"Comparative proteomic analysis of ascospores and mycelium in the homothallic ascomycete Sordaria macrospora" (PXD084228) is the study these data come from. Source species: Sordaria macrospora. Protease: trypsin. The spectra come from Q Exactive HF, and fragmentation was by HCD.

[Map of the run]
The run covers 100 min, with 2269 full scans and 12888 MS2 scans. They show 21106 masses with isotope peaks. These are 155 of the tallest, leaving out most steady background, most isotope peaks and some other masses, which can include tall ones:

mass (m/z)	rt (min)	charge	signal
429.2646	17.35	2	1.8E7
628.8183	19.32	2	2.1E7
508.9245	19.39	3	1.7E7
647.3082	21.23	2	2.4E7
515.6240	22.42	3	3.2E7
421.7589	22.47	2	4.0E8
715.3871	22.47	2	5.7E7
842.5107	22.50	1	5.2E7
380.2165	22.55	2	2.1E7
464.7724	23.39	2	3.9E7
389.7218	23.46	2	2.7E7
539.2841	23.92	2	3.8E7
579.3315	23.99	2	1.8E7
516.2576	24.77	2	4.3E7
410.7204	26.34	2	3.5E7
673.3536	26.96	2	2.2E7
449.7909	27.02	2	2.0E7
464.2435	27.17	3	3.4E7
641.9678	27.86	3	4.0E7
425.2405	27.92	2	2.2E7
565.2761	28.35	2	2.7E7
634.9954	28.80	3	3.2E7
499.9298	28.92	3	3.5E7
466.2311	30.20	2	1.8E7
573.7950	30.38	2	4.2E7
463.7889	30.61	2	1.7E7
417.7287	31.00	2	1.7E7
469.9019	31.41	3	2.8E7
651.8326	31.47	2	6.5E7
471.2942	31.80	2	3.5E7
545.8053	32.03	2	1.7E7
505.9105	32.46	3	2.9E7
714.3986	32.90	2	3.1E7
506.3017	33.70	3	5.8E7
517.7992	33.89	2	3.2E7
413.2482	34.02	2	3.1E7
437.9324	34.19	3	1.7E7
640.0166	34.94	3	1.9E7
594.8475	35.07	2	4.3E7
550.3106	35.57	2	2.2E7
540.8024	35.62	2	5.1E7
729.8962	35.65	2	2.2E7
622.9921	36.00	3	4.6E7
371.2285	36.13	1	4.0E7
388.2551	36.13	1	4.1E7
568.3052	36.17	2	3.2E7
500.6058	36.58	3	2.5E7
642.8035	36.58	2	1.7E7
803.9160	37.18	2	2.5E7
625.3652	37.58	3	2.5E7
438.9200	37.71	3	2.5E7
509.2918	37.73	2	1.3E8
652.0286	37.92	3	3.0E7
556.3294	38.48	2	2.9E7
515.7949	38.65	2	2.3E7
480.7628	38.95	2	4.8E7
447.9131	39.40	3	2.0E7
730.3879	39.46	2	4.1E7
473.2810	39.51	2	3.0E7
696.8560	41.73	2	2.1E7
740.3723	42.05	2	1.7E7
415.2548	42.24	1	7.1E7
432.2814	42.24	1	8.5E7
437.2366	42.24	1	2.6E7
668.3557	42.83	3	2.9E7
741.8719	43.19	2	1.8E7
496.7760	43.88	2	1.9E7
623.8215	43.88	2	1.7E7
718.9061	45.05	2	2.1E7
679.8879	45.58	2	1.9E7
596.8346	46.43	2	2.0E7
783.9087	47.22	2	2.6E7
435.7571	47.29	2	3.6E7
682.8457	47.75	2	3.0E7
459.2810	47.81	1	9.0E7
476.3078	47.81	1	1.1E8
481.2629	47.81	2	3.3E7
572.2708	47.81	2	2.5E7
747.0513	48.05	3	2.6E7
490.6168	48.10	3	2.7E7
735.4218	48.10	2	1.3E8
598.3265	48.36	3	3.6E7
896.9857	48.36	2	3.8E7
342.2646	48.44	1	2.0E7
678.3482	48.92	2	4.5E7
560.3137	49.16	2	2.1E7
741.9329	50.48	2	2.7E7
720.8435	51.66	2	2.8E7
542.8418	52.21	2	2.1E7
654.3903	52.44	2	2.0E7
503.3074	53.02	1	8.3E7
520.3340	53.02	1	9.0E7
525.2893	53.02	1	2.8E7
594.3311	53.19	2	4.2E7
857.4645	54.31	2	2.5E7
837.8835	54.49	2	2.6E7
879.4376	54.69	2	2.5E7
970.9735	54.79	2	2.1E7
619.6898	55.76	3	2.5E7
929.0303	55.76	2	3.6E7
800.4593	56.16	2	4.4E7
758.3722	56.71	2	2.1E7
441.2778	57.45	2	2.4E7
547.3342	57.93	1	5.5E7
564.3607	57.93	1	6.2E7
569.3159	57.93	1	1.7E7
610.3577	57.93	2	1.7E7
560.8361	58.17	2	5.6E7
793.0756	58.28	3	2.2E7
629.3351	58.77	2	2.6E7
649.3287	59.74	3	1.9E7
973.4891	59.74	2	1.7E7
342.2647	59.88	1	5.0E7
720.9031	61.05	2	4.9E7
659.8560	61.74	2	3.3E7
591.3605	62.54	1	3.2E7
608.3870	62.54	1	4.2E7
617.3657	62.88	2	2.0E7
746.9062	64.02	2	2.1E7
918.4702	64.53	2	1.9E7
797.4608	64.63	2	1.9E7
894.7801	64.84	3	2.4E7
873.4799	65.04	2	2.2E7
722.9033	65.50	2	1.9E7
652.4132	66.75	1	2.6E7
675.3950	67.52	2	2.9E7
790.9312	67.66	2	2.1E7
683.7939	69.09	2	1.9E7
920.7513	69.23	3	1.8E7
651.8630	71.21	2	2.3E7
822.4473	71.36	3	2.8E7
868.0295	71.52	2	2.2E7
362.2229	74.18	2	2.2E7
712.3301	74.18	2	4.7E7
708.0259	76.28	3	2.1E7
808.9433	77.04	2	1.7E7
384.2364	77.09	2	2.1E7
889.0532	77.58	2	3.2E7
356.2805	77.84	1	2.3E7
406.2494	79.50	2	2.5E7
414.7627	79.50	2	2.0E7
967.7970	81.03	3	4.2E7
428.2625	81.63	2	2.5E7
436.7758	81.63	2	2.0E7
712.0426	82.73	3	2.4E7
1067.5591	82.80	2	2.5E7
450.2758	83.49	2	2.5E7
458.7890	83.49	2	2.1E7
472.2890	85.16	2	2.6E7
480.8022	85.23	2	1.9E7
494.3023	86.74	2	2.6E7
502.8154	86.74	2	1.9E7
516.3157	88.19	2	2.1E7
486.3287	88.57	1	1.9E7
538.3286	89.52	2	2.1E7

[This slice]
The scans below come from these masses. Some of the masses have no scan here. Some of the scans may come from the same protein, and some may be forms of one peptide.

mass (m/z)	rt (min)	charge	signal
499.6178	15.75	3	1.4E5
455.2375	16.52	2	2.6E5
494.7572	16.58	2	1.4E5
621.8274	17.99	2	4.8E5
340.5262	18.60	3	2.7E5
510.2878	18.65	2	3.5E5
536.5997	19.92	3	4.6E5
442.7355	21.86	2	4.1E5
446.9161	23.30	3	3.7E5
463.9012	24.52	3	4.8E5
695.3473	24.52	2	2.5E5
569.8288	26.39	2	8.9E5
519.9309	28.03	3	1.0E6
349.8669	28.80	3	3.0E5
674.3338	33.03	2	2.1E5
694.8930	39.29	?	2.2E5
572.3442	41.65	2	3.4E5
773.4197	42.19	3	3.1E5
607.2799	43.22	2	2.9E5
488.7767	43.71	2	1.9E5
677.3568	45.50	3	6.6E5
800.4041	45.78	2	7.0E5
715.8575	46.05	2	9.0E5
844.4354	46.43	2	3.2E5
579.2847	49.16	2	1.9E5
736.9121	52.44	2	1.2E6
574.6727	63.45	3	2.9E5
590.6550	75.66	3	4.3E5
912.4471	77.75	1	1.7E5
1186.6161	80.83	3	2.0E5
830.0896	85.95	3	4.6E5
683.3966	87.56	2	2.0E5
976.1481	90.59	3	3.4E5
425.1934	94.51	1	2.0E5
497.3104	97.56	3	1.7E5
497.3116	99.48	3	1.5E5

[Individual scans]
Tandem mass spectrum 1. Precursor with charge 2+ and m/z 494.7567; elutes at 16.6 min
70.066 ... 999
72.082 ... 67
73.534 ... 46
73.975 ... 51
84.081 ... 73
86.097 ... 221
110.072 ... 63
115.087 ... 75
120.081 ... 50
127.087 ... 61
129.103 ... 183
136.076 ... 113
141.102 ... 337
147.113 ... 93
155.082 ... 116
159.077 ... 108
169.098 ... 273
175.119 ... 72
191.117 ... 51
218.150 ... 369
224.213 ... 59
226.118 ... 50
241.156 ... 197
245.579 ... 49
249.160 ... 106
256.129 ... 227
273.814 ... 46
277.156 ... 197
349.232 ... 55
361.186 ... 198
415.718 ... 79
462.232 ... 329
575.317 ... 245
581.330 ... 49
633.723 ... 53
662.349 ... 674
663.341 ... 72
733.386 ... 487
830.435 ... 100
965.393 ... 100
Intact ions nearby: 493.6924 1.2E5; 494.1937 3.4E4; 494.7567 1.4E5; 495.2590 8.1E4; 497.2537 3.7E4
Peaks accounted for:
175.119	y1 +R
361.186	y3 +GE
462.232	y4 +T
575.317	y5 +L
662.349	y6 +S
733.386	y7 +A
830.435	y8 +P
415.718	y8++
159.077	b2 +TG
256.129	b3 +P
127.087	int GP-CO
141.102	int PA-CO
155.082	int GP
169.098	int PA
226.118	int GPA
70.066	immonium P
86.097	immonium L/I
Top hit: TGPASLTGER
Match probability: 99%
Next best: none found
Protein: Succinate-fumarate transporter (SMACR_08829, A0A8S8ZHU6)

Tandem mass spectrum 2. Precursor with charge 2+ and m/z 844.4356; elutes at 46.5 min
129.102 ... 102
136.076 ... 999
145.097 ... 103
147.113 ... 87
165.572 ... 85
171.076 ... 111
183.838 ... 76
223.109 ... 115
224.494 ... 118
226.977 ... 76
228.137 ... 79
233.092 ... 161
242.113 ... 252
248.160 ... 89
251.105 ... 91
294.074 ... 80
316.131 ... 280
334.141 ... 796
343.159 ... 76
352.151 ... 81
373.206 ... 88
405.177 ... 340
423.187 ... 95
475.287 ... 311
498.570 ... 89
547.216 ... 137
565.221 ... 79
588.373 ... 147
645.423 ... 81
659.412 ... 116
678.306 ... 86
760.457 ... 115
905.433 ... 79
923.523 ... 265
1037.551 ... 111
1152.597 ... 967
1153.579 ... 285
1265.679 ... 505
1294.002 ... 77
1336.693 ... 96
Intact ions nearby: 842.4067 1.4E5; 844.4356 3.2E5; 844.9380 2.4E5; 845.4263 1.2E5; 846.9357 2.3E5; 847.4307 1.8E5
Peaks accounted for:
147.113	y1 +K
248.160	y2 +T
475.287	y4 +NL
588.373	y5 +L
659.412	y6 +A
760.457	y7 +T
923.523	y8 +Y
1037.551	y9 +N
1152.597	y10 +N(deam)
1265.679	y11 +I
1336.693	y12 +A
251.105	b2 +YS
352.151	b3 +T
423.187	b4 +A
129.102	y1-H2O
233.092	b2-H2O
334.141	b3-H2O
405.177	b4-H2O
223.109	a2
343.159	int IN(deam)N
373.206	int STAI
136.076	immonium Y
Top hit: YSTAIN(deam)NYTALNLTK
Match probability: 85%
Next best: YSTAINN(deam)YTALNLTK, 15%
Protein: Adenylosuccinate synthetase (SMACR_09309, A0A8S8ZKW7)

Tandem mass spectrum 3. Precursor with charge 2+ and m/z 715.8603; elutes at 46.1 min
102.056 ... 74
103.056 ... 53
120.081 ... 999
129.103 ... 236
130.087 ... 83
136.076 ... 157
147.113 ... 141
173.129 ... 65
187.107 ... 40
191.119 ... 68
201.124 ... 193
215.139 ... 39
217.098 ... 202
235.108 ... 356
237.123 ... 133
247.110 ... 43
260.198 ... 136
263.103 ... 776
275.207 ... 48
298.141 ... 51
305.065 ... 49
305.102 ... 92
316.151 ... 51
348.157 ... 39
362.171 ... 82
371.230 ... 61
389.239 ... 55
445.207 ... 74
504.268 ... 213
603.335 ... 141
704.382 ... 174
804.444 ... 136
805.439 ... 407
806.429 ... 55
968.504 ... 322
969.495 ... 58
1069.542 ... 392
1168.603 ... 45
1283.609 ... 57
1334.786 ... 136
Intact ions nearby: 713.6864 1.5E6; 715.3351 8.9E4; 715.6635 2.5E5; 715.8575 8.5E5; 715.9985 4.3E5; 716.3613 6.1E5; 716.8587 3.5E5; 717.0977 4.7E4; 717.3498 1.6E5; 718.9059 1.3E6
Peaks accounted for:
147.113	y1 +K
260.198	y2 +I
389.239	y3 +E
504.268	y4 +D
603.335	y5 +V
704.382	y6 +T
805.439	y7 +T
968.504	y8 +Y
1069.542	y9 +T
1168.603	y10 +V
263.103	b2 +FD
362.171	b3 +V
129.103	y1-H2O
130.087	y1-NH3
371.230	y3-H2O
445.207	b4-H2O
235.108	a2
173.129	int VT-CO
201.124	int VT
298.141	int DVT-H2O
316.151	int DVT
102.056	immonium E
120.081	immonium F
136.076	immonium Y
Top hit: FDVTYTTVDEIK
Match probability: 99%
Next best: none found
Protein: NmrA-like domain-containing protein (SMACR_06926, A0A8S8ZX20)

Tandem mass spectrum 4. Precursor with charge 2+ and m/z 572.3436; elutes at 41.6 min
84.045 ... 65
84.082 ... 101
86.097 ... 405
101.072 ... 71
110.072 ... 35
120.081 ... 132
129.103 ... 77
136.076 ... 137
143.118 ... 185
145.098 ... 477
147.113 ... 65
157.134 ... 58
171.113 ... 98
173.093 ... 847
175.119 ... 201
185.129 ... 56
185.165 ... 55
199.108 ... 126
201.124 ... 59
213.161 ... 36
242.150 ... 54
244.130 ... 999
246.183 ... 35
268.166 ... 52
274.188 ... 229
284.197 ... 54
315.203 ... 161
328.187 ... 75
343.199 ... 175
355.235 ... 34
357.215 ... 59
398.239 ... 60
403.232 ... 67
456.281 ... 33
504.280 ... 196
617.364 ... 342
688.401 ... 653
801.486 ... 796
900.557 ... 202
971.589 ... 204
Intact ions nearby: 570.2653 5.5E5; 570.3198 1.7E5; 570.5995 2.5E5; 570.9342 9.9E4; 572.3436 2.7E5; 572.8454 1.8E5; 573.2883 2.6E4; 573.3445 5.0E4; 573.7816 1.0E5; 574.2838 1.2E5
Peaks accounted for:
175.119	y1 +R
274.188	y2 +V
403.232	y3 +E
504.280	y4 +T
617.364	y5 +L
688.401	y6 +A
801.486	y7 +L
900.557	y8 +V
971.589	y9 +A
173.093	b2 +TA
244.130	b3 +A
343.199	b4 +V
456.281	b5 +L
145.098	a2
315.203	a4
143.118	int AV-CO
157.134	int LA-CO
171.113	int AV
185.129	int LA
185.165	int VL-CO
213.161	int VL
242.150	int AAV
284.197	int AVL
355.235	int AAVL
84.045	immonium E-H2O
86.097	immonium L/I
Top hit: TAAVLALTEVR
Match probability: 99%
Next best: none found
Protein: 60S ribosomal protein L8 (SMACR_03419, A0A8S8ZCL8)

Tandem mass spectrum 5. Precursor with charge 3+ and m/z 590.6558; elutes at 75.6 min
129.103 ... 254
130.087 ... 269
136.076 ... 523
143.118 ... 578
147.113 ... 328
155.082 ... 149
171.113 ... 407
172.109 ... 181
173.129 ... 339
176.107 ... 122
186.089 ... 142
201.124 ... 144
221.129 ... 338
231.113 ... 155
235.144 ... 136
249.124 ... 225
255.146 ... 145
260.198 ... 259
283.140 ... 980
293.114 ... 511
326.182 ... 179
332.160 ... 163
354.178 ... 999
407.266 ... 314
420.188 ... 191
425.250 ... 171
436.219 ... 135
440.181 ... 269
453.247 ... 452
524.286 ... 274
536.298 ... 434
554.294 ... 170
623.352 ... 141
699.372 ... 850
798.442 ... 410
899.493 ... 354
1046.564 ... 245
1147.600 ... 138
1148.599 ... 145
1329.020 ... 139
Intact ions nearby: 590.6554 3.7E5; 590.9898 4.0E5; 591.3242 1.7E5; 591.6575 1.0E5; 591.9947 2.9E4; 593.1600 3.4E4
Peaks accounted for:
147.113	y1 +K
260.198	y2 +L
407.266	y3 +F
699.372	y5 +YE
798.442	y6 +V
899.493	y7 +T
1046.564	y8 +F
1147.600	y9 +T
171.113	b2 +VA
453.247	b5 +PGQ
524.286	b6 +A
623.352	b7 +V
129.103	y1-H2O
130.087	y1-NH3
436.219	b5-NH3
143.118	a2
425.250	a5
155.082	int PG
173.129	int VT-CO
186.089	int GQ
201.124	int VT
221.129	int TF-CO
231.113	int TF-H2O
249.124	int TF
283.140	int PGQ
293.114	int YE
354.178	int APGQ
440.181	int YEF
554.294	int PGQAVT
136.076	immonium Y
1148.599	y9 13C
Top hit: VAPGQAVTFTVYEFLK
Match probability: 99%
Next best: none found
Protein: Succinate-fumarate transporter (SMACR_08829, A0A8S8ZHU6)

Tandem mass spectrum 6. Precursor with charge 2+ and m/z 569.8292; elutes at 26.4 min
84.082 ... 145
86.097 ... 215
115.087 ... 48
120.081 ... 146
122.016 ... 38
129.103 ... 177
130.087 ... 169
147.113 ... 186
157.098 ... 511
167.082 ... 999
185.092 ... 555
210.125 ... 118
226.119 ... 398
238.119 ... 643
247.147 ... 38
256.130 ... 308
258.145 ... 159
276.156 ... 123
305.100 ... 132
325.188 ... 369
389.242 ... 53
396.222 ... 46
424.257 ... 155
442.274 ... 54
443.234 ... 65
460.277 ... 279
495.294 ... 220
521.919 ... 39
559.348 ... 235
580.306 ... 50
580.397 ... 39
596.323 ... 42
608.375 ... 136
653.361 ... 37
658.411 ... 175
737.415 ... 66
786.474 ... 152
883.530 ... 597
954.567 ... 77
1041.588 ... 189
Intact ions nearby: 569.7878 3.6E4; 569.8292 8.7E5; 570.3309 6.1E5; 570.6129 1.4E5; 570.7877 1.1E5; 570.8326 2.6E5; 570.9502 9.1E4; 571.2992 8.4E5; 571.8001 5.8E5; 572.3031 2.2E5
Peaks accounted for:
147.113	y1 +K
276.156	y2 +E
389.242	y3 +L
460.277	y4 +A
559.348	y5 +V
658.411	y6 +V
786.474	y7 +Q
883.530	y8 +P
442.274	y8++
954.567	y9 +A
1041.588	y10 +S
185.092	b2 +PS
256.130	b3 +A
580.306	b6 +PQV
129.103	y1-H2O
130.087	y1-NH3
258.145	y2-H2O
167.082	b2-H2O
238.119	b3-H2O
157.098	a2
226.119	int PQ
325.188	int PQV
396.222	int APQV
424.257	int PQVV
495.294	int PQVVA
608.375	int PQVVAL
84.082	immonium K-NH3
86.097	immonium L/I
Top hit: PSAPQVVALEK
Match probability: 99%
Next best: none found
Protein: Sterol 24-C-methyltransferase (SMACR_01214, A0A8S8ZPV5)

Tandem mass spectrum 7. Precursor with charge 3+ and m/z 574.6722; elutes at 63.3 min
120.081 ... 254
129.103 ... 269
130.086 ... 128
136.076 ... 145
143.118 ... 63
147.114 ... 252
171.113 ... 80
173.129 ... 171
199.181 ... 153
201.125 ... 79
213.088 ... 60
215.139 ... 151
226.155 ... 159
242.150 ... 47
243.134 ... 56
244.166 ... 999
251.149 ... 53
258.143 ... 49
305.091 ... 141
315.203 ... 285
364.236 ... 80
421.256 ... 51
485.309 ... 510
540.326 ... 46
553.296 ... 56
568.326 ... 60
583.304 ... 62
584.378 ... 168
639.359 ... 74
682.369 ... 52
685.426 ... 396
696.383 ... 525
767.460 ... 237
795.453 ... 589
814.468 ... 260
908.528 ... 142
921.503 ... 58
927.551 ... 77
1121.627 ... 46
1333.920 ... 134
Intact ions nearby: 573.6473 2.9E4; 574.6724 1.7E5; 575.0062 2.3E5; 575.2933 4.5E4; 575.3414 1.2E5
Peaks accounted for:
147.114	y1 +K
244.166	y2 +P
315.203	y3 +A
485.309	y5 +GL
584.378	y6 +V
685.426	y7 +T
814.468	y8 +E
927.551	y9 +L
364.236	b3 +ILH
421.256	b4 +G
568.326	b5 +F
639.359	b6 +A
696.383	b7 +G
795.453	b8 +V
129.103	y1-H2O
130.086	y1-NH3
226.155	y2-H2O
199.181	a2
540.326	a5
767.460	a8
143.118	int GL-CO
171.113	int GL
173.129	int TV-CO
201.125	int TV
215.139	int LE-CO
242.150	int GLA
243.134	int LE
251.149	int LH
258.143	int TVG
120.081	immonium F
Top hit: ILHGFAGVLETVGLAPK
Match probability: 99%
Next best: none found
Protein: Sterol 24-C-methyltransferase (SMACR_01214, A0A8S8ZPV5)

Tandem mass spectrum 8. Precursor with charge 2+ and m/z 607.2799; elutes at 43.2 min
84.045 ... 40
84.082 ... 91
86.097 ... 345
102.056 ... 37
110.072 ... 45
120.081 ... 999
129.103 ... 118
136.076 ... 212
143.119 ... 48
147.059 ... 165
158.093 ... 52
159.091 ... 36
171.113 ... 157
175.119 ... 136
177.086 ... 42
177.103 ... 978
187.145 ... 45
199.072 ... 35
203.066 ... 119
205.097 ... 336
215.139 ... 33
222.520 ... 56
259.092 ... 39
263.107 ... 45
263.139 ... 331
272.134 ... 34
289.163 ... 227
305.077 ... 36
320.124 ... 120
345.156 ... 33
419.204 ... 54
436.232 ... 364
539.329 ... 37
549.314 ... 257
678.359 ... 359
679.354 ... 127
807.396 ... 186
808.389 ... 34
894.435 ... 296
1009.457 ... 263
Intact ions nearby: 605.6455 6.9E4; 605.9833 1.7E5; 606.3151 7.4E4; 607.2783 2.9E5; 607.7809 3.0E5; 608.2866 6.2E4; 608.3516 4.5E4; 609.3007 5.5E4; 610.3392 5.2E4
Peaks accounted for:
175.119	y1 +R
289.163	y3 +GG
436.232	y4 +F
549.314	y5 +I
678.359	y6 +E
807.396	y7 +E
894.435	y8 +S
1009.457	y9 +D
205.097	b2 +GF
320.124	b3 +D
158.093	y1-NH3
272.134	y3-NH3
419.204	y4-NH3
177.103	a2
203.066	int DS
259.092	int EE
84.045	immonium E-H2O
86.097	immonium L/I
102.056	immonium E
120.081	immonium F
Top hit: GFDSEEIFGGR
Match probability: 99%
Next best: none found
Protein: NAD(+) diphosphatase (SMACR_06704, A0A8S8ZWD5)

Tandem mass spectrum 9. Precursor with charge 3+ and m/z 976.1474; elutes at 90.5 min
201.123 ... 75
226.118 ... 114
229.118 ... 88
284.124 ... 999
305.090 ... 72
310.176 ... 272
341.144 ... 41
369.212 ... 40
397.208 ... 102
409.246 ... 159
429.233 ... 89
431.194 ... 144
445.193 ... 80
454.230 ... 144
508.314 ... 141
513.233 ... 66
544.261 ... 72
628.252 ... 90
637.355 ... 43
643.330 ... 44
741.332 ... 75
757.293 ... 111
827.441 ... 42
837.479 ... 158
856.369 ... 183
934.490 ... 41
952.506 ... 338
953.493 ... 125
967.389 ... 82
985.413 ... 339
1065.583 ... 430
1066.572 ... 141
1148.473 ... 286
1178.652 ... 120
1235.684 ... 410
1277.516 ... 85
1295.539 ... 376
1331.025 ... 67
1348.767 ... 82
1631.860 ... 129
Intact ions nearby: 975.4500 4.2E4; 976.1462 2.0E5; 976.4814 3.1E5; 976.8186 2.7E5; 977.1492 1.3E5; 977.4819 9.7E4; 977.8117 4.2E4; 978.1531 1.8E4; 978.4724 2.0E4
Peaks accounted for:
310.176	y2 +YK
409.246	y3 +V
508.314	y4 +V
637.355	y5 +E
837.479	y7 +SL
952.506	y8 +D
1065.583	y9 +L
1178.652	y10 +I
1235.684	y11 +G
1348.767	y12 +L
1631.860	y15 +PAD
341.144	b3 +DPQ
628.252	b6 +TGE
757.293	b7 +E
856.369	b8 +V
985.413	b9 +E
1148.473	b10 +Y
1295.539	b11 +F
934.490	y8-H2O
967.389	b9-H2O
1277.516	b11-H2O
201.123	int SL
226.118	int PQ
229.118	int EV
284.124	int PAD
397.208	int PADL
429.233	int ILDS
431.194	int FPAD
445.193	int DSLE
454.230	int PADLG
513.233	int PQTGE
Top hit: DPQTGEEVEYFPADLGILDSLEVVYK
Match probability: 99%
Next best: none found
Protein: Adenylosuccinate synthetase (SMACR_09309, A0A8S8ZKW7)

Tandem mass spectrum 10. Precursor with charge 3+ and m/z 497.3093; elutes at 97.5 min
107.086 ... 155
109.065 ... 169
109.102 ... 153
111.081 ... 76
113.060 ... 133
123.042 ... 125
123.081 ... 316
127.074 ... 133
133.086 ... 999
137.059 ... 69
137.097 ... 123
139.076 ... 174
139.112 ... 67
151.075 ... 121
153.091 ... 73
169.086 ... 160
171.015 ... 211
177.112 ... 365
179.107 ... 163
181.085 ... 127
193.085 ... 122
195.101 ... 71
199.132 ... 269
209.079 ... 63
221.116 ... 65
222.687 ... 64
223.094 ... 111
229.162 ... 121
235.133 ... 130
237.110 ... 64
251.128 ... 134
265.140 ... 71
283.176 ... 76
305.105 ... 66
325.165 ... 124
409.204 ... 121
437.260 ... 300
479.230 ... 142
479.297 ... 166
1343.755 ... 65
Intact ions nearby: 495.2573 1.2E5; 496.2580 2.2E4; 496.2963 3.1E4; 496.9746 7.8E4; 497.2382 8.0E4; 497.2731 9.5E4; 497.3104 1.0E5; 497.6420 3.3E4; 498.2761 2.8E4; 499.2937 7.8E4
Peaks accounted for:
479.297	y9++
Top hit: IATFVLSKAGTKPR at M+1
Match probability: 55%
Next best: none found
Protein: SPX domain-containing protein (SMACR_02299, A0A8S8ZVU0), if the peptide is right

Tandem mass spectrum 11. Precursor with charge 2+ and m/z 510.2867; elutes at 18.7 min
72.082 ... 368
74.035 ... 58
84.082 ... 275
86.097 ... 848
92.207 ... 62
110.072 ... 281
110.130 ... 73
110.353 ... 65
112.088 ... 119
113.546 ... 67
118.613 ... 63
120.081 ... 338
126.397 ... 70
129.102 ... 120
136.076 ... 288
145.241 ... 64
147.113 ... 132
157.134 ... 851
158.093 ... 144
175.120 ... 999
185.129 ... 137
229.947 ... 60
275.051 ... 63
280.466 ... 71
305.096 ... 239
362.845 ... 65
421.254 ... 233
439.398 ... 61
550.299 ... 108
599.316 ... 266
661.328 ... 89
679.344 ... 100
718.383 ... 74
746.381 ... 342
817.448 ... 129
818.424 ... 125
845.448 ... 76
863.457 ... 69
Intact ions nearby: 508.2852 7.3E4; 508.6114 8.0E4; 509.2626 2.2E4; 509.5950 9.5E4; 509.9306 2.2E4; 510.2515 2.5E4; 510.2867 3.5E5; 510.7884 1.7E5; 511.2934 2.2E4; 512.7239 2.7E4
Peaks accounted for:
175.120	y1 +R
421.254	y3 +FV
550.299	y4 +E
679.344	y5 +E
185.129	b2 +AL
599.316	b5 +REE
746.381	b6 +F
845.448	b7 +V
158.093	y1-NH3
661.328	y5-H2O
817.448	y6-H2O
818.424	y6-NH3
157.134	a2
72.082	immonium V
86.097	immonium L/I
112.088	immonium R-NH3
120.081	immonium F
Top hit: ALREEFVR
Match probability: 99%
Next best: none found
Protein: Succinate--CoA ligase [ADP-forming] subunit alpha, mitochondrial (SMACR_03928, A0A8S9A0M0)

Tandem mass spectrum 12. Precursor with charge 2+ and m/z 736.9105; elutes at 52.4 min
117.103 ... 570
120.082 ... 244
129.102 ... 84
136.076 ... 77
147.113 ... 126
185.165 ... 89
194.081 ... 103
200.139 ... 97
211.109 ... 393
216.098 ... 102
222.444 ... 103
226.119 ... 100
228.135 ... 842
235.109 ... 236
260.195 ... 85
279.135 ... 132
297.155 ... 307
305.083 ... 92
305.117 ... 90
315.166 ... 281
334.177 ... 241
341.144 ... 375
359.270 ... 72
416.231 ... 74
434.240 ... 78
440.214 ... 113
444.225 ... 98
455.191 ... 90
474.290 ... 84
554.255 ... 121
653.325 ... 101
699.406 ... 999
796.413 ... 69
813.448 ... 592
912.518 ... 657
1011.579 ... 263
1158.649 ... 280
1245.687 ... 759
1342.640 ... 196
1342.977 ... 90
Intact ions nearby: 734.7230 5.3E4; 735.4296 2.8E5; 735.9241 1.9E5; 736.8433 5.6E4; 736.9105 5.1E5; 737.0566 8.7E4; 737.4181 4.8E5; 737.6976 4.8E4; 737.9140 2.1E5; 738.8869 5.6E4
Peaks accounted for:
147.113	y1 +K
260.195	y2 +L
359.270	y3 +V
474.290	y4 +D
699.406	y6 +PQ
813.448	y7 +N
912.518	y8 +V
1011.579	y9 +V
1158.649	y10 +F
1245.687	y11 +S
228.135	b2 +VQ
315.166	b3 +S
129.102	y1-H2O
796.413	y7-NH3
211.109	b2-NH3
297.155	b3-H2O
444.225	b4-H2O
200.139	a2
216.098	int QS
226.119	int PQ
235.109	int SF
334.177	int SFV
341.144	int PQD
440.214	int PQDV
455.191	int NPQD
120.082	immonium F
Top hit: VQSFVVNPQDVLK
Match probability: 99%
Next best: none found
Protein: NmrA-like domain-containing protein (SMACR_06926, A0A8S8ZX20)

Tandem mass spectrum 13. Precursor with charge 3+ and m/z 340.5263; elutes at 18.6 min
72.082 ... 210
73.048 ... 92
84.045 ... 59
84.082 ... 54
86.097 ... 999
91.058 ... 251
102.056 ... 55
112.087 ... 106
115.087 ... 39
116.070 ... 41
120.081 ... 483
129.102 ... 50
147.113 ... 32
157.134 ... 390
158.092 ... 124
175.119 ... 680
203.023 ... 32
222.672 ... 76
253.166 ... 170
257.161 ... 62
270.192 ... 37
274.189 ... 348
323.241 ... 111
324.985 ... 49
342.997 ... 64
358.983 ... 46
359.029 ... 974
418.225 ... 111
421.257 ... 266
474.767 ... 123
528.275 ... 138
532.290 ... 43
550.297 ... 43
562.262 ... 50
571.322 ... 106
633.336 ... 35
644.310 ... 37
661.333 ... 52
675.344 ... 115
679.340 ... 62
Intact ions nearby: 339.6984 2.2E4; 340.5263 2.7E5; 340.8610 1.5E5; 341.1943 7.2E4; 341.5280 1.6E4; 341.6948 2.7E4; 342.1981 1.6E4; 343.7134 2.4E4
The same neutral mass as scan 11, at another charge and at about the same time. Shared peaks include scan 11's y1, y3, y4 and y5.
Peaks accounted for:
175.119	y1 +R
274.189	y2 +V
421.257	y3 +F
550.297	y4 +E
679.340	y5 +E
418.225	y6++ +R
474.767	y7++ +L
158.092	y1-NH3
257.161	y2-NH3
532.290	y4-H2O
661.333	y5-H2O
157.134	a2
270.192	int LR
528.275	int LREE
562.262	int REEF
72.082	immonium V
84.045	immonium E-H2O
86.097	immonium L/I
102.056	immonium E
112.087	immonium R-NH3
120.081	immonium F
Top hit: ALREEFVR
Match probability: 99%
Next best: none found
Protein: Succinate--CoA ligase [ADP-forming] subunit alpha, mitochondrial (SMACR_03928, A0A8S9A0M0)

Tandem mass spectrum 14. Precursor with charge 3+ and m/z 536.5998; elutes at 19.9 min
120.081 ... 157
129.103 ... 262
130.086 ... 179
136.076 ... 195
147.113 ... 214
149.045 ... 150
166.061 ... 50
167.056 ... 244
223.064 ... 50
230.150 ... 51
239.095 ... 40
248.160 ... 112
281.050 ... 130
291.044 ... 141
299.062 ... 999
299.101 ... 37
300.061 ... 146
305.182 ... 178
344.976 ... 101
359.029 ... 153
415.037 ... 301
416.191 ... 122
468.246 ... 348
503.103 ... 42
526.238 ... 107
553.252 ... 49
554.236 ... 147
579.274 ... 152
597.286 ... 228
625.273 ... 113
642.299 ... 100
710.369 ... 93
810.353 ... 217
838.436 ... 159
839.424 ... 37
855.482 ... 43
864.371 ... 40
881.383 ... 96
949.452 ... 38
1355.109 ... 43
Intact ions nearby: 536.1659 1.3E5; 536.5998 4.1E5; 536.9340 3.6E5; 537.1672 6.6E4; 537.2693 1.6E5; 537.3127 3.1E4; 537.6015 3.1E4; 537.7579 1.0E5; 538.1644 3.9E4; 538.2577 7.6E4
Peaks accounted for:
147.113	y1 +K
248.160	y2 +T
305.182	y3 +G
468.246	y4 +Y
597.286	y5 +E
710.369	y6 +I
838.436	y8 +GA
642.299	b6
129.103	y1-H2O
130.086	y1-NH3
230.150	y2-H2O
579.274	y5-H2O
416.191	b4-H2O
553.252	b5-H2O
554.236	b5-NH3
625.273	b6-NH3
810.353	b8-NH3
881.383	b9-NH3
120.081	immonium F
136.076	immonium Y
Top hit: QGTFHAQGAIEYGTK
Match probability: 99%
Next best: none found
Protein: Succinate--CoA ligase [ADP-forming] subunit alpha, mitochondrial (SMACR_03928, A0A8S9A0M0)

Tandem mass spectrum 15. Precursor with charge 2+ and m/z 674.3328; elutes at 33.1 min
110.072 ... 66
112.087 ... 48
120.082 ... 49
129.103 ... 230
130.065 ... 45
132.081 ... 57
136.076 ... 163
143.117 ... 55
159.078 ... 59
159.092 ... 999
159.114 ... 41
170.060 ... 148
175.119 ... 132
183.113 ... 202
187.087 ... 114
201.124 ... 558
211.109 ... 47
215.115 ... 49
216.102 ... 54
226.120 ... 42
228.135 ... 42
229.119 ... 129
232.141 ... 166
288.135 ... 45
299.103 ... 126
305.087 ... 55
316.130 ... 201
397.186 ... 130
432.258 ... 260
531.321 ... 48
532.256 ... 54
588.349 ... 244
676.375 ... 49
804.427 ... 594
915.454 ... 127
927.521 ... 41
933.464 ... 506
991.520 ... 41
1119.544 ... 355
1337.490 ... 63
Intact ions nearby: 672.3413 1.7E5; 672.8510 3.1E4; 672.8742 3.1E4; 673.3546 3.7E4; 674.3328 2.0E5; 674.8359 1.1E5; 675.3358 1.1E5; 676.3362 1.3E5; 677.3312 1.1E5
Peaks accounted for:
175.119	y1 +R
232.141	y2 +G
432.258	y4 +TV
531.321	y5 +V
588.349	y6 +G
804.427	y8 +ES
933.464	y9 +E
1119.544	y10 +W
229.119	b2 +EV
215.115	y2-NH3
915.454	y9-H2O
211.109	b2-H2O
397.186	b3-H2O
201.124	a2
288.135	int WE-CO
316.130	int WE
112.087	immonium R-NH3
159.092	immonium W
Top hit: EVWEESGVTVGR
Match probability: 99%
Next best: none found
Protein: NAD(+) diphosphatase (SMACR_06704, A0A8S8ZWD5)

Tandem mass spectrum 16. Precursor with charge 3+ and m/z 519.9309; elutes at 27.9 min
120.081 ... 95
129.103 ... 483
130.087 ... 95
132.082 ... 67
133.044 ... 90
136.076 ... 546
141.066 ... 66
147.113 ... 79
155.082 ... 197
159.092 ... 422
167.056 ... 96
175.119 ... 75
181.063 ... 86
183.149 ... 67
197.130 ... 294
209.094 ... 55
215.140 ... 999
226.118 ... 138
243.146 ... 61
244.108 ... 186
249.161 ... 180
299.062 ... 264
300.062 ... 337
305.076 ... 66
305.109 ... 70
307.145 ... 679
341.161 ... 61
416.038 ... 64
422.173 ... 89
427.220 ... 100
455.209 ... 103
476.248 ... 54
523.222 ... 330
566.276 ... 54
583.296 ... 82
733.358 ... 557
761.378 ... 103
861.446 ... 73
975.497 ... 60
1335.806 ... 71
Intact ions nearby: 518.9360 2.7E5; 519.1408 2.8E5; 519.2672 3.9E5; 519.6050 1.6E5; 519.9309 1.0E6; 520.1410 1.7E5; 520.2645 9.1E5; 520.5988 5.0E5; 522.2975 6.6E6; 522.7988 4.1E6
Peaks accounted for:
147.113	y1 +K
307.145	y2 +C(cam)
422.173	y3 +D
523.222	y4 +T
733.358	y6 +PI
861.446	y7 +K
975.497	y8 +N
583.296	b5
129.103	y1-H2O
130.087	y1-NH3
215.140	a2
155.082	int PG
243.146	int NK
244.108	int GW
341.161	int PGW
427.220	int PITD
455.209	int PGWN
133.044	immonium C(cam)
159.092	immonium W
Top hit: ELPGWNKPITDC(cam)K
Match probability: 99%
Next best: none found
Protein: Adenylosuccinate synthetase (SMACR_09309, A0A8S8ZKW7)

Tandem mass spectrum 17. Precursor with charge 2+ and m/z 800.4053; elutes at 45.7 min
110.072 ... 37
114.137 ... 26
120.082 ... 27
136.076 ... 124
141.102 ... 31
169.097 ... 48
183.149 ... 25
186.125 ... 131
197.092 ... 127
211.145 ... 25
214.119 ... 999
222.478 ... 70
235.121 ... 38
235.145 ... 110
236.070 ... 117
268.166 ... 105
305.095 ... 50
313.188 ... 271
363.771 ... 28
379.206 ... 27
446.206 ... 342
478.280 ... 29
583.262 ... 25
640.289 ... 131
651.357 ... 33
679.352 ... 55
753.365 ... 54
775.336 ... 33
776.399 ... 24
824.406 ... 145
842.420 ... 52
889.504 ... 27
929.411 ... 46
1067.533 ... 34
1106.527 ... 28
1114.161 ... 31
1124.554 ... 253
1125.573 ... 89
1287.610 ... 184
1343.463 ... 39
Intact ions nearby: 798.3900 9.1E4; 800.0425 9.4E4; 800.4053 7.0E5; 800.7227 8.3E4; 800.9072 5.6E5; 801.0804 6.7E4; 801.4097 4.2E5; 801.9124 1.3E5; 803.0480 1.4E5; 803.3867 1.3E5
Peaks accounted for: nothing assigned
Top hit: unknown

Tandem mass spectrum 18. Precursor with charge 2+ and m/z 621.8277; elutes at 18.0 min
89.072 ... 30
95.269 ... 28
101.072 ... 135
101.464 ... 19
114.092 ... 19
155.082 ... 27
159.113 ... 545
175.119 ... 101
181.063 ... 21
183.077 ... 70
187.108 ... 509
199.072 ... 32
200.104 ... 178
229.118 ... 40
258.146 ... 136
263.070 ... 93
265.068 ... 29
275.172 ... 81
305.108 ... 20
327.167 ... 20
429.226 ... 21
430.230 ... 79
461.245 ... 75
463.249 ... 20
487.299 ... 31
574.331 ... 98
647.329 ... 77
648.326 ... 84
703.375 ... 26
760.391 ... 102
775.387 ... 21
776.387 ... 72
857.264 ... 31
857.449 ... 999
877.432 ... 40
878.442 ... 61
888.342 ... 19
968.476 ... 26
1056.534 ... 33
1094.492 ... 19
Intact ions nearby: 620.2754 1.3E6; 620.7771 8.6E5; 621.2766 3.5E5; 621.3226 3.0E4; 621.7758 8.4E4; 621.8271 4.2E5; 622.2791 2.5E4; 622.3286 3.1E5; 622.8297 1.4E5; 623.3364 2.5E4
Peaks accounted for:
175.119	y1 +R
487.299	y4 +ALQ
574.331	y5 +S
703.375	y6 +E
760.391	y7 +G
857.449	y8 +P
429.226	y8++
187.108	b2 +SV
258.146	b3 +A
968.476	y9-NH3
159.113	a2
155.082	int PG
200.104	int AQ
101.072	immonium Q
Top hit: SVAQPGESALQR
Match probability: 99%
Next best: none found
Protein: Succinate-fumarate transporter (SMACR_08829, A0A8S8ZHU6)

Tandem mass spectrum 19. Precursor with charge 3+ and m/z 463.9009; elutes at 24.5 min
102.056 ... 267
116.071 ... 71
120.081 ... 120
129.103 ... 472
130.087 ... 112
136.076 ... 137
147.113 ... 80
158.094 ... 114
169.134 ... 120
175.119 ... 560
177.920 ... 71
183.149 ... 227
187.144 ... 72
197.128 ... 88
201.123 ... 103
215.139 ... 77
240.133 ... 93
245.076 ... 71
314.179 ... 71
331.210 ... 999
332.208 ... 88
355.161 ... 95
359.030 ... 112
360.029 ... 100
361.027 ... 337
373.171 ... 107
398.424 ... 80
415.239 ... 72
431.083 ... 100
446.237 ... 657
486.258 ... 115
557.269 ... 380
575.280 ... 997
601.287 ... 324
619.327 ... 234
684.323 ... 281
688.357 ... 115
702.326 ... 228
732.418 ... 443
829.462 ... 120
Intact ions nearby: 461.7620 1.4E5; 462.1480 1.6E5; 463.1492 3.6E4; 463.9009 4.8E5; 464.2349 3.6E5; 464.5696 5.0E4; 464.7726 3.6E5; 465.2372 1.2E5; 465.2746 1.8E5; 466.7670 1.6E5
Peaks accounted for:
175.119	y1 +R
331.210	y3 +GV
446.237	y4 +D
575.280	y5 +E
688.357	y6 +L
373.171	b3 +KED
486.258	b4 +L
601.287	b5 +D
702.326	b6 +T
158.094	y1-NH3
314.179	y3-NH3
557.269	y5-H2O
240.133	b2-H2O
355.161	b3-H2O
684.323	b6-H2O
187.144	int TL-CO
197.128	int TL-H2O
215.139	int TL
245.076	int ED
102.056	immonium E
Top hit: KEDLDTLEDGVR
Match probability: 99%
Next best: none found
Protein: NmrA-like domain-containing protein (SMACR_06926, A0A8S8ZX20)

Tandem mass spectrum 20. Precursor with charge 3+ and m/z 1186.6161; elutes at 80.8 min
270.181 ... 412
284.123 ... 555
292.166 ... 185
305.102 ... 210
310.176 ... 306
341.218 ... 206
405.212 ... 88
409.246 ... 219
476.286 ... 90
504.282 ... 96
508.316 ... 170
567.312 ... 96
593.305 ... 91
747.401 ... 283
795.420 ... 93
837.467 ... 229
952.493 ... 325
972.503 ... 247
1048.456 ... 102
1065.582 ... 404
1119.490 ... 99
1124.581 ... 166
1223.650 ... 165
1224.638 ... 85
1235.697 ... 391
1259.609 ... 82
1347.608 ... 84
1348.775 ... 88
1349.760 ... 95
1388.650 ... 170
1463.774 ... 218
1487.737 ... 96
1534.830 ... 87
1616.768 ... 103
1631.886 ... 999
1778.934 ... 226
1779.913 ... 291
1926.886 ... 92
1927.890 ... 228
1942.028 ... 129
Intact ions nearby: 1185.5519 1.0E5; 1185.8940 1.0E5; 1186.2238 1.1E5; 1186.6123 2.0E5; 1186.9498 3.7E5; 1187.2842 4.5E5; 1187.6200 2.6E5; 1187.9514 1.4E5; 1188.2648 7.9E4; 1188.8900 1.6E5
Against scan 9, this peptide measures about 631.41 Da heavier. Recurring here: that scan's y3, y4, y7, y8, y9, y11, y12 and y15.
Peaks accounted for:
310.176	y2 +YK
409.246	y3 +V
508.316	y4 +V
837.467	y7 +SLE
952.493	y8 +D
1065.582	y9 +L
1235.697	y11 +GI
1348.775	y12 +L
1463.774	y13 +D
1534.830	y14 +A
1631.886	y15 +P
1778.934	y16 +F
1942.028	y17 +Y
270.181	b3 +VAV
341.218	b4 +A
504.282	b5 +Y
747.401	b7 +KD
972.503	b9 +PQ
1259.609	b12 +TGE
1388.650	b13 +E
1487.737	b14 +V
1616.768	b15 +E
1926.886	b17 +YF
292.166	y2-H2O
476.286	a5
284.123	int PAD
405.212	int AVAY
567.312	int PADLGI
Top hit: VAVAYKDPQTGEEVEYFPADLGILDSLEVVYK
Match probability: 90%
Next best: none found
Protein: Adenylosuccinate synthetase (SMACR_09309, A0A8S8ZKW7)

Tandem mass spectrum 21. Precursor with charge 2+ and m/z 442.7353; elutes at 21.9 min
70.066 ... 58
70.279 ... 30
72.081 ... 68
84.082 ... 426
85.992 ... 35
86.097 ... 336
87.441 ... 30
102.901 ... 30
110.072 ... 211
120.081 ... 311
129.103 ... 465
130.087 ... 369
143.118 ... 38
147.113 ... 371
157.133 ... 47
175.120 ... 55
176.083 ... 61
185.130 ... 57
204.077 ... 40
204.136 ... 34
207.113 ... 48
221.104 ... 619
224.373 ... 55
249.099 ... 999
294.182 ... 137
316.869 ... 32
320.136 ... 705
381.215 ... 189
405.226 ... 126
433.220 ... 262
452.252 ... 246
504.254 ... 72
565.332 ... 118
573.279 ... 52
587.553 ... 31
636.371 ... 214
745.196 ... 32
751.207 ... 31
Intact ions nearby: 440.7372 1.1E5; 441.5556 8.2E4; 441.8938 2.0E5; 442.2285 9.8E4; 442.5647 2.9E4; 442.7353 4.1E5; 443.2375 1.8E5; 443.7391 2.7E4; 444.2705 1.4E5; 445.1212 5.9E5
Peaks accounted for:
147.113	y1 +K
294.182	y2 +F
381.215	y3 +S
452.252	y4 +A
565.332	y5 +L
636.371	y6 +A
249.099	b2 +(pyro)-QH
320.136	b3 +A
433.220	b4 +L
504.254	b5 +A
129.103	y1-H2O
130.087	y1-NH3
573.279	b6-H2O
221.104	a2
405.226	a4
157.133	int AL-CO
185.130	int AL
84.082	immonium K-NH3
86.097	immonium L/I
110.072	immonium H
120.081	immonium F
Top hit: (pyro)-QHALASFK
Match probability: 99%
Next best: none found
Protein: AAA+ ATPase domain-containing protein (SMACR_00315, A0A8S9A1C7)

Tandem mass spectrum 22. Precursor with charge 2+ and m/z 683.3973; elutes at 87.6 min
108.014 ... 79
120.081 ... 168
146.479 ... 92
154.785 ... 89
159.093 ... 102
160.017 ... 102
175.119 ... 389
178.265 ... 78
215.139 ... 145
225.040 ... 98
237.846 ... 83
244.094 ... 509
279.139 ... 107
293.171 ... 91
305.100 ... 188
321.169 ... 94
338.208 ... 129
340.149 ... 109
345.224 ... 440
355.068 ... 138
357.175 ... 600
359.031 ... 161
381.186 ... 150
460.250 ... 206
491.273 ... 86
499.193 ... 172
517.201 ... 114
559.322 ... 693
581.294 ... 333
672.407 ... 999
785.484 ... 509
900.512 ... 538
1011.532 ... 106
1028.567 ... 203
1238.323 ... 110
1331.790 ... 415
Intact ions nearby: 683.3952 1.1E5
Peaks accounted for:
175.119	y1 +R
345.224	y3 +AV
460.250	y4 +D
559.322	y5 +V
672.407	y6 +I
785.484	y7 +I
900.512	y8 +D
1028.567	y9 +Q
338.208	b3 +(pyro)-QLI
581.294	b5 +QD
1011.532	y9-NH3
244.094	int QD
357.175	int IQD
Top hit: (pyro)-QLIQDIIVDAVR
Match probability: 90%
Next best: none found
Protein: ribonucleoside-diphosphate reductase (SMACR_02161, A0A8S8ZTD3)

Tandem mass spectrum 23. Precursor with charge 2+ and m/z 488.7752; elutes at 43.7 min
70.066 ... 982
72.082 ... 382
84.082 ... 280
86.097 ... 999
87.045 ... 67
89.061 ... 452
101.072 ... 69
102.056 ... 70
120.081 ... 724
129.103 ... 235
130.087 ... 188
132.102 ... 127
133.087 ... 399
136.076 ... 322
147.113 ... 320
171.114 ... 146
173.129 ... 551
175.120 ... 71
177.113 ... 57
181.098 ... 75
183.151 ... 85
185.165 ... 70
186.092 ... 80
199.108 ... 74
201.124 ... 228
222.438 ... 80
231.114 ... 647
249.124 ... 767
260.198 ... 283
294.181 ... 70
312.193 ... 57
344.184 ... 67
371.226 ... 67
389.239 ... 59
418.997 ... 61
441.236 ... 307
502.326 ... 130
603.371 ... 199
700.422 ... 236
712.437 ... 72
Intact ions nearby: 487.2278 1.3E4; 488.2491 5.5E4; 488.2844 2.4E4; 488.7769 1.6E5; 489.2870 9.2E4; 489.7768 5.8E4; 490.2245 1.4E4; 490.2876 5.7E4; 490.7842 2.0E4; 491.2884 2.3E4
Peaks accounted for:
147.113	y1 +K
260.198	y2 +I
389.239	y3 +E
502.326	y4 +L
603.371	y5 +T
700.422	y6 +P
129.103	y1-H2O
130.087	y1-NH3
371.226	y3-H2O
102.056	a1
249.124	a2
171.114	int PT-CO
181.098	int PT-H2O
199.108	int PT
294.181	int PTL-H2O
312.193	int PTL
344.184	int TLE
441.236	int PTLE
70.066	immonium P
84.082	immonium K-NH3
86.097	immonium L/I
120.081	immonium F
Top hit: EFPTLEIK
Match probability: 99%
Next best: none found
Protein: Thymidylate synthase (SMACR_05698, A0A8S8ZU25)

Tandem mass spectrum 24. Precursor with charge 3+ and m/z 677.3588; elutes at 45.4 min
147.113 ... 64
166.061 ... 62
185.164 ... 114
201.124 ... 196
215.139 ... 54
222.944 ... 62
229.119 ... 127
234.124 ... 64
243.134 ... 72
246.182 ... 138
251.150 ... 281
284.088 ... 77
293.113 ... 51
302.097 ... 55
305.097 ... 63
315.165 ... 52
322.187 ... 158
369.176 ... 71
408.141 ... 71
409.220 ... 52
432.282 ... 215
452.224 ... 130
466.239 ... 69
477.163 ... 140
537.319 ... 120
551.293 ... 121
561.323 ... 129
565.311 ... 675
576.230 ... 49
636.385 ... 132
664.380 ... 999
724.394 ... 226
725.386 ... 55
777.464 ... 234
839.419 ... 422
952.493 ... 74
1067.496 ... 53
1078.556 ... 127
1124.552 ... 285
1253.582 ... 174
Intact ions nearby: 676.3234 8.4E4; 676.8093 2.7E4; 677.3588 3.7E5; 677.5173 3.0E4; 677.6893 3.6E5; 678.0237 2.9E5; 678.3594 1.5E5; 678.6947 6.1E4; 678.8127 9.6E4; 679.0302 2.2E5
Peaks accounted for:
147.113	y1 +K
246.182	y2 +V
432.282	y4 +SV
561.323	y5 +E
724.394	y6 +Y
839.419	y7 +D
952.493	y8 +I
1124.552	y10 +GD
1253.582	y11 +E
251.150	b2 +IH
322.187	b3 +A
409.220	b4 +S
466.239	b5 +G
565.311	b6 +V
664.380	b7 +V
777.464	b8 +I
1078.556	b11 +EGD
537.319	a6
636.385	a7
201.124	int DI-CO
215.139	int IE-CO
229.119	int DI
243.134	int IE
284.088	int EGD-H2O
293.113	int YE
302.097	int EGD
315.165	int ASGV
408.141	int DYE
Top hit: IHASGVVIEGDIDYESVVK
Match probability: 99%
Next best: none found
Protein: AAA+ ATPase domain-containing protein (SMACR_00315, A0A8S9A1C7)

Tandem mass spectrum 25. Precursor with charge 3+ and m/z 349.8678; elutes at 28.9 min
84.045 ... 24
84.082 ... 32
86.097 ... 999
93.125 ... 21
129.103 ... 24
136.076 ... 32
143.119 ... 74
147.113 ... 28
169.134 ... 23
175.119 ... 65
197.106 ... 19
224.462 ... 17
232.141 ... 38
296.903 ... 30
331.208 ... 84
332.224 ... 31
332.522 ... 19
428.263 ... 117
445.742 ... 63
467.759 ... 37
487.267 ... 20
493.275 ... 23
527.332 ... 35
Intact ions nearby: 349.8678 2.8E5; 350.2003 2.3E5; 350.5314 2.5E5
Peaks accounted for: nothing assigned
Top hit: none found

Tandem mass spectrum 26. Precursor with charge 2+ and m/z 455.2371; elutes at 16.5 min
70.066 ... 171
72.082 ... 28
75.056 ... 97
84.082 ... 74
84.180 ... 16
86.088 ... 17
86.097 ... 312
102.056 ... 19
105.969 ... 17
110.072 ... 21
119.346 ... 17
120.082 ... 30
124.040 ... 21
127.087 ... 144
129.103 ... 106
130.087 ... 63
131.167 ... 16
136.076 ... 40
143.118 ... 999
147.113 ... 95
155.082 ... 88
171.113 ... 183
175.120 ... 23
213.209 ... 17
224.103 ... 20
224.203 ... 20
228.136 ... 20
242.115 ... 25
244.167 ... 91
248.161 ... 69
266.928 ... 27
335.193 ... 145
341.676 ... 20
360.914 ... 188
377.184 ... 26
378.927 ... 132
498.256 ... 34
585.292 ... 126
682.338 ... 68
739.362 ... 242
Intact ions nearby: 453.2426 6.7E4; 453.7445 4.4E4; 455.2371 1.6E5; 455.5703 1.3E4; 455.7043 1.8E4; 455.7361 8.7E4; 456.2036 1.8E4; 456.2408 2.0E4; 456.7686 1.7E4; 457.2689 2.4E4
Peaks accounted for:
147.113	y1 +K
248.161	y2 +T
335.193	y3 +S
498.256	y4 +Y
585.292	y5 +S
682.338	y6 +P
341.676	y6++
739.362	y7 +G
171.113	b2 +GI
228.136	b3 +G
129.103	y1-H2O
130.087	y1-NH3
143.118	a2
127.087	int GP-CO
155.082	int GP
224.103	int GPS-H2O
242.115	int GPS
70.066	immonium P
84.082	immonium K-NH3
86.097	immonium L/I
136.076	immonium Y
Top hit: GIGPSYSTK
Match probability: 99%
Next best: none found
Protein: Adenylosuccinate synthetase (SMACR_09309, A0A8S8ZKW7)

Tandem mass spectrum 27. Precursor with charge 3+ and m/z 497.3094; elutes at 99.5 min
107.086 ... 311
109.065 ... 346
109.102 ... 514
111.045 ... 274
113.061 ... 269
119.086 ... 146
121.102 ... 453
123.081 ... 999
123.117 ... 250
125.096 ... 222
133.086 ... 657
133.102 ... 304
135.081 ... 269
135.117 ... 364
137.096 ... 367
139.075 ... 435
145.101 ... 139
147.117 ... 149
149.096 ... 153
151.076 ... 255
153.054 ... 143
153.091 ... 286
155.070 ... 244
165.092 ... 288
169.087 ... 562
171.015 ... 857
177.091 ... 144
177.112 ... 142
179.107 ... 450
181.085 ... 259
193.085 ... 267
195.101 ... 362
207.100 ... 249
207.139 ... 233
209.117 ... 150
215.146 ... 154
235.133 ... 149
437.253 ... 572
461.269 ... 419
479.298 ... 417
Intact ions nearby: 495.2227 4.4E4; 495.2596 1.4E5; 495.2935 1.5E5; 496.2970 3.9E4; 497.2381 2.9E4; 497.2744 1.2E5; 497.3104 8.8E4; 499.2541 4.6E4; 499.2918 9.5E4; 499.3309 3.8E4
Peaks accounted for: nothing assigned
Top hit: no reliable match

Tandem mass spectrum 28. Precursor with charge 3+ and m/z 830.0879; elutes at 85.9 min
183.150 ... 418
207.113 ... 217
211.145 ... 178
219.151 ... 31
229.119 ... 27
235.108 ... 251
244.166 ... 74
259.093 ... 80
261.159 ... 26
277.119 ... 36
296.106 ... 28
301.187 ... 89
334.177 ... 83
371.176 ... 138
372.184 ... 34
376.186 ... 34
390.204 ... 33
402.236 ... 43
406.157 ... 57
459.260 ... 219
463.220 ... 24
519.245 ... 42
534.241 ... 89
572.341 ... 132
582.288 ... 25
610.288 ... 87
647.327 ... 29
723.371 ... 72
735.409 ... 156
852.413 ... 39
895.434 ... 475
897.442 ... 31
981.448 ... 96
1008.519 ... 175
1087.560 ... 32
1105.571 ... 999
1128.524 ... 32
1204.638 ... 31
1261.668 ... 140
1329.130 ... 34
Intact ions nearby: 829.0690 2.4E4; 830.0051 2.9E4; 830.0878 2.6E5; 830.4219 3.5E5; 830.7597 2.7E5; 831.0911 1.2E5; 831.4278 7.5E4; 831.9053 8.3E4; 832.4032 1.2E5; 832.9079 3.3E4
Peaks accounted for:
244.166	y2 +PK
301.187	y3 +G
402.236	y4 +T
459.260	y5 +G
572.341	y6 +I
735.409	y7 +Y
895.434	y8 +C(cam)
1008.519	y9 +I
1105.571	y10 +P
1204.638	y11 +V
1261.668	y12 +G
235.108	b2 +AY
334.177	b3 +V
463.220	b4 +E
610.288	b5 +F
723.371	b6 +I
852.413	b7 +E
981.448	b8 +E
1128.524	b9 +F
1087.560	y10-H2O
207.113	a2
183.150	int PI-CO
211.145	int PI
229.119	int VE
259.093	int EE
261.159	int FI
277.119	int EF
371.176	int PIC(cam)
376.186	int VEF
390.204	int EFI
519.245	int EFIE
534.241	int PIC(cam)Y
647.327	int PIC(cam)YI
Top hit: AYVEFIEEFVGVPIC(cam)YIGTGPK
Match probability: 99%
Next best: none found
Protein: Adenylosuccinate synthetase (SMACR_09309, A0A8S8ZKW7)

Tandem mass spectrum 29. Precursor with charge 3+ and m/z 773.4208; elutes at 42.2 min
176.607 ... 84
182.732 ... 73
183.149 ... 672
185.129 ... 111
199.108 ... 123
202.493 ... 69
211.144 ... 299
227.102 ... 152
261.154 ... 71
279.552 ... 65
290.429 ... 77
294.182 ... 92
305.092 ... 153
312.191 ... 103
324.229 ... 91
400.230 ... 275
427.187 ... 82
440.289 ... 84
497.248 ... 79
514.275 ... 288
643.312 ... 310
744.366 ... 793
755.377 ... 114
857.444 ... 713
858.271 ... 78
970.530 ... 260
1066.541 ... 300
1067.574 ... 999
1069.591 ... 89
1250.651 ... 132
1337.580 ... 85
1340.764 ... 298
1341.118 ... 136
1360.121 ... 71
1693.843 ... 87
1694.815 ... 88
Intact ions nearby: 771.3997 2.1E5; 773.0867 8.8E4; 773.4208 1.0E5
Peaks accounted for:
400.230	y3 +PQR
514.275	y4 +N
643.312	y5 +E
744.366	y6 +T
857.444	y7 +L
970.530	y8 +L
1067.574	y9 +P
1693.843	y15
185.129	b2 +IA
1250.651	b12
497.248	y4-NH3
183.149	int PL-CO
199.108	int PT
211.144	int PL
227.102	int PE
294.182	int PTL-H2O
312.191	int PTL
324.229	int PLL
440.289	int PTLK
Top hit: IAPTLKPEEAAEPLLTENPQR at M+1
Match probability: 90%
Next best: none found
Protein: ribonucleoside-diphosphate reductase (SMACR_02161, A0A8S8ZTD3)

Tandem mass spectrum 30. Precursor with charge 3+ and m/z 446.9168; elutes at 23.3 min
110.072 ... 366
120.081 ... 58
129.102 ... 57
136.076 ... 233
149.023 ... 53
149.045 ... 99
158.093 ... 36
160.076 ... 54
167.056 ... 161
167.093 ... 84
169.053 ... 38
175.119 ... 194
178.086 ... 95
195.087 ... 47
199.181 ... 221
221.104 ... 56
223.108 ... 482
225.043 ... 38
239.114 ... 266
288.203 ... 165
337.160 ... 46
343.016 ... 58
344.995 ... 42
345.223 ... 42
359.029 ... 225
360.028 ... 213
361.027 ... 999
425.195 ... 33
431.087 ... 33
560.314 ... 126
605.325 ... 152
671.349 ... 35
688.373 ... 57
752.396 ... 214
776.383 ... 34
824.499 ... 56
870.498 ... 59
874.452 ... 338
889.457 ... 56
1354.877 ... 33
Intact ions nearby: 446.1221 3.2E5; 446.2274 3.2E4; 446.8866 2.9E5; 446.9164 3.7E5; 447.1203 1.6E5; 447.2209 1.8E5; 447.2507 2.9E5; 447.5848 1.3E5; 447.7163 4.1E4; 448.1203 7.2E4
Peaks accounted for:
175.119	y1 +R
288.203	y2 +L
345.223	y3 +G
560.314	y5 +SQ
688.373	y6 +Q
874.452	y7 +W
158.093	y1-NH3
671.349	y6-NH3
199.181	a2
425.195	int THW
110.072	immonium H
Top hit: LITHWQSQGLR
Match probability: 99%
Next best: none found
Protein: NmrA-like domain-containing protein (SMACR_06926, A0A8S8ZX20)

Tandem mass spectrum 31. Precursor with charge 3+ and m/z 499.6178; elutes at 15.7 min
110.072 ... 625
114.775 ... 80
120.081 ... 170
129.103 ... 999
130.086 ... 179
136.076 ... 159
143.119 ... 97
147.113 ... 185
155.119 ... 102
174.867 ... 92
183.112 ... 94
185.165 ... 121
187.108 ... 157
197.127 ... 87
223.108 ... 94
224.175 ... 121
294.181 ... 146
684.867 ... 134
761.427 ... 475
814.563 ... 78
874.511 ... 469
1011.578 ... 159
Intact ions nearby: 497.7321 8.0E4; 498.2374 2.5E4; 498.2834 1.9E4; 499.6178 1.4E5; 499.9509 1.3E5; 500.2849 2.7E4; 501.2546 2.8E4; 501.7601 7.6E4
Peaks accounted for:
147.113	y1 +K
294.181	y2 +F
197.127	y3++ +V
761.427	y6 +DRP
874.511	y7 +L
1011.578	y8 +H
684.867	y12++
129.103	y1-H2O
130.086	y1-NH3
183.112	b2-NH3
110.072	immonium H
120.081	immonium F
Top hit: KAGQTHLDRPVFK
Match probability: 99%
Next best: none found
Protein: Succinate--CoA ligase [ADP-forming] subunit alpha, mitochondrial (SMACR_03928, A0A8S9A0M0)

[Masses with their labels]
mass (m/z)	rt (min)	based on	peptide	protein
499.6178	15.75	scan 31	KAGQTHLDRPVFK	Succinate--CoA ligase [ADP-forming] subunit alpha, mitochondrial (A0A8S9A0M0)
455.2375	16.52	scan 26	GIGPSYSTK	Adenylosuccinate synthetase (A0A8S8ZKW7)
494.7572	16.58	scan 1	TGPASLTGER	Succinate-fumarate transporter (A0A8S8ZHU6)
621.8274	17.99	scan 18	SVAQPGESALQR	Succinate-fumarate transporter (A0A8S8ZHU6)
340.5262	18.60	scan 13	ALREEFVR	Succinate--CoA ligase [ADP-forming] subunit alpha, mitochondrial (A0A8S9A0M0)
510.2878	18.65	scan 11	ALREEFVR	Succinate--CoA ligase [ADP-forming] subunit alpha, mitochondrial (A0A8S9A0M0)
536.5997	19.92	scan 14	QGTFHAQGAIEYGTK	Succinate--CoA ligase [ADP-forming] subunit alpha, mitochondrial (A0A8S9A0M0)
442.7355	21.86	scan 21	(pyro)-QHALASFK	AAA+ ATPase domain-containing protein (A0A8S9A1C7)
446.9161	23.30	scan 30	LITHWQSQGLR	NmrA-like domain-containing protein (A0A8S8ZX20)
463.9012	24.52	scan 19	KEDLDTLEDGVR	NmrA-like domain-containing protein (A0A8S8ZX20)
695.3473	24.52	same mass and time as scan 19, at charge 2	KEDLDTLEDGVR	NmrA-like domain-containing protein (A0A8S8ZX20)
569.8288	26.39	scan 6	PSAPQVVALEK	Sterol 24-C-methyltransferase (A0A8S8ZPV5)
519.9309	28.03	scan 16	ELPGWNKPITDC(cam)K	Adenylosuccinate synthetase (A0A8S8ZKW7)
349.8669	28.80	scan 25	unknown	-
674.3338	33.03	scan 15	EVWEESGVTVGR	NAD(+) diphosphatase (A0A8S8ZWD5)
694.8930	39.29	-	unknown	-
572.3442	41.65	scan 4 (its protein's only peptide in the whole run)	TAAVLALTEVR	60S ribosomal protein L8 (A0A8S8ZCL8) (rests on one peptide)
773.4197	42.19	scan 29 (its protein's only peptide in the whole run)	IAPTLKPEEAAEPLLTENPQR at M+1	ribonucleoside-diphosphate reductase (A0A8S8ZTD3) (rests on one peptide)
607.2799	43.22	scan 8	GFDSEEIFGGR	NAD(+) diphosphatase (A0A8S8ZWD5)
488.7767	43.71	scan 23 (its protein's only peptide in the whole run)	EFPTLEIK	Thymidylate synthase (A0A8S8ZU25) (rests on one peptide)
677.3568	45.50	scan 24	IHASGVVIEGDIDYESVVK	AAA+ ATPase domain-containing protein (A0A8S9A1C7)
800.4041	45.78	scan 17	unknown	-
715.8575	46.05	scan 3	FDVTYTTVDEIK	NmrA-like domain-containing protein (A0A8S8ZX20)
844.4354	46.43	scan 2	YSTAIN(deam)NYTALNLTK (site uncertain)	Adenylosuccinate synthetase (A0A8S8ZKW7)
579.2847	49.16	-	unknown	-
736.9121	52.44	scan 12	VQSFVVNPQDVLK	NmrA-like domain-containing protein (A0A8S8ZX20)
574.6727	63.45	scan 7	ILHGFAGVLETVGLAPK	Sterol 24-C-methyltransferase (A0A8S8ZPV5)
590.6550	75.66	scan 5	VAPGQAVTFTVYEFLK	Succinate-fumarate transporter (A0A8S8ZHU6)
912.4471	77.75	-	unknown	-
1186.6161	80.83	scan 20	VAVAYKDPQTGEEVEYFPADLGILDSLEVVYK	Adenylosuccinate synthetase (A0A8S8ZKW7)
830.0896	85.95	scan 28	AYVEFIEEFVGVPIC(cam)YIGTGPK	Adenylosuccinate synthetase (A0A8S8ZKW7)
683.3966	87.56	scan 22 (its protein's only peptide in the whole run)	(pyro)-QLIQDIIVDAVR	ribonucleoside-diphosphate reductase (A0A8S8ZTD3) (rests on one peptide)
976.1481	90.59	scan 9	DPQTGEEVEYFPADLGILDSLEVVYK	Adenylosuccinate synthetase (A0A8S8ZKW7)
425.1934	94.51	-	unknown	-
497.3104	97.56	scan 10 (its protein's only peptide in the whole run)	IATFVLSKAGTKPR at M+1 (uncertain)	SPX domain-containing protein (A0A8S8ZVU0), if the peptide is right (rests on one peptide)
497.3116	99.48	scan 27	unknown	-

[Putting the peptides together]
- Scans 1, 5 and 18: 3 peptides of Succinate-fumarate transporter (SMACR_08829, A0A8S8ZHU6). These scans cover residues 252-263, 291-306 and 312-321 of its 324 residues.
- Scans 2, 9, 16, 20, 26 and 28: 6 peptides of Adenylosuccinate synthetase (SMACR_09309, A0A8S8ZKW7). These scans cover residues 132-140, 314-328, 340-384 and 395-416 of its 430 residues.
- Scans 3, 12, 19 and 30: 4 peptides of NmrA-like domain-containing protein (SMACR_06926, A0A8S8ZX20). These scans cover residues 62-72, 240-252, 262-273 and 321-332 of its 348 residues.
- Scans 6 and 7: 2 peptides of Sterol 24-C-methyltransferase (SMACR_01214, A0A8S8ZPV5). These scans cover residues 2-12 and 328-344 of its 382 residues.
- Scans 8 and 15: 2 peptides of NAD(+) diphosphatase (SMACR_06704, A0A8S8ZWD5). These scans cover residues 117-127 and 338-349 of its 449 residues.
- Scans 11, 13, 14 and 31: 3 peptides of Succinate--CoA ligase [ADP-forming] subunit alpha, mitochondrial (SMACR_03928, A0A8S9A0M0). These scans cover residues 54-68, 77-89 and 322-329 of its 333 residues.
- Scans 21 and 24: 2 peptides of AAA+ ATPase domain-containing protein (SMACR_00315, A0A8S9A1C7). These scans cover residues 7-14 and 316-334 of its 390 residues.
- Scans 22 and 29: 2 peptides of ribonucleoside-diphosphate reductase (SMACR_02161, A0A8S8ZTD3). These scans cover residues 66-86 and 295-306 of its 410 residues.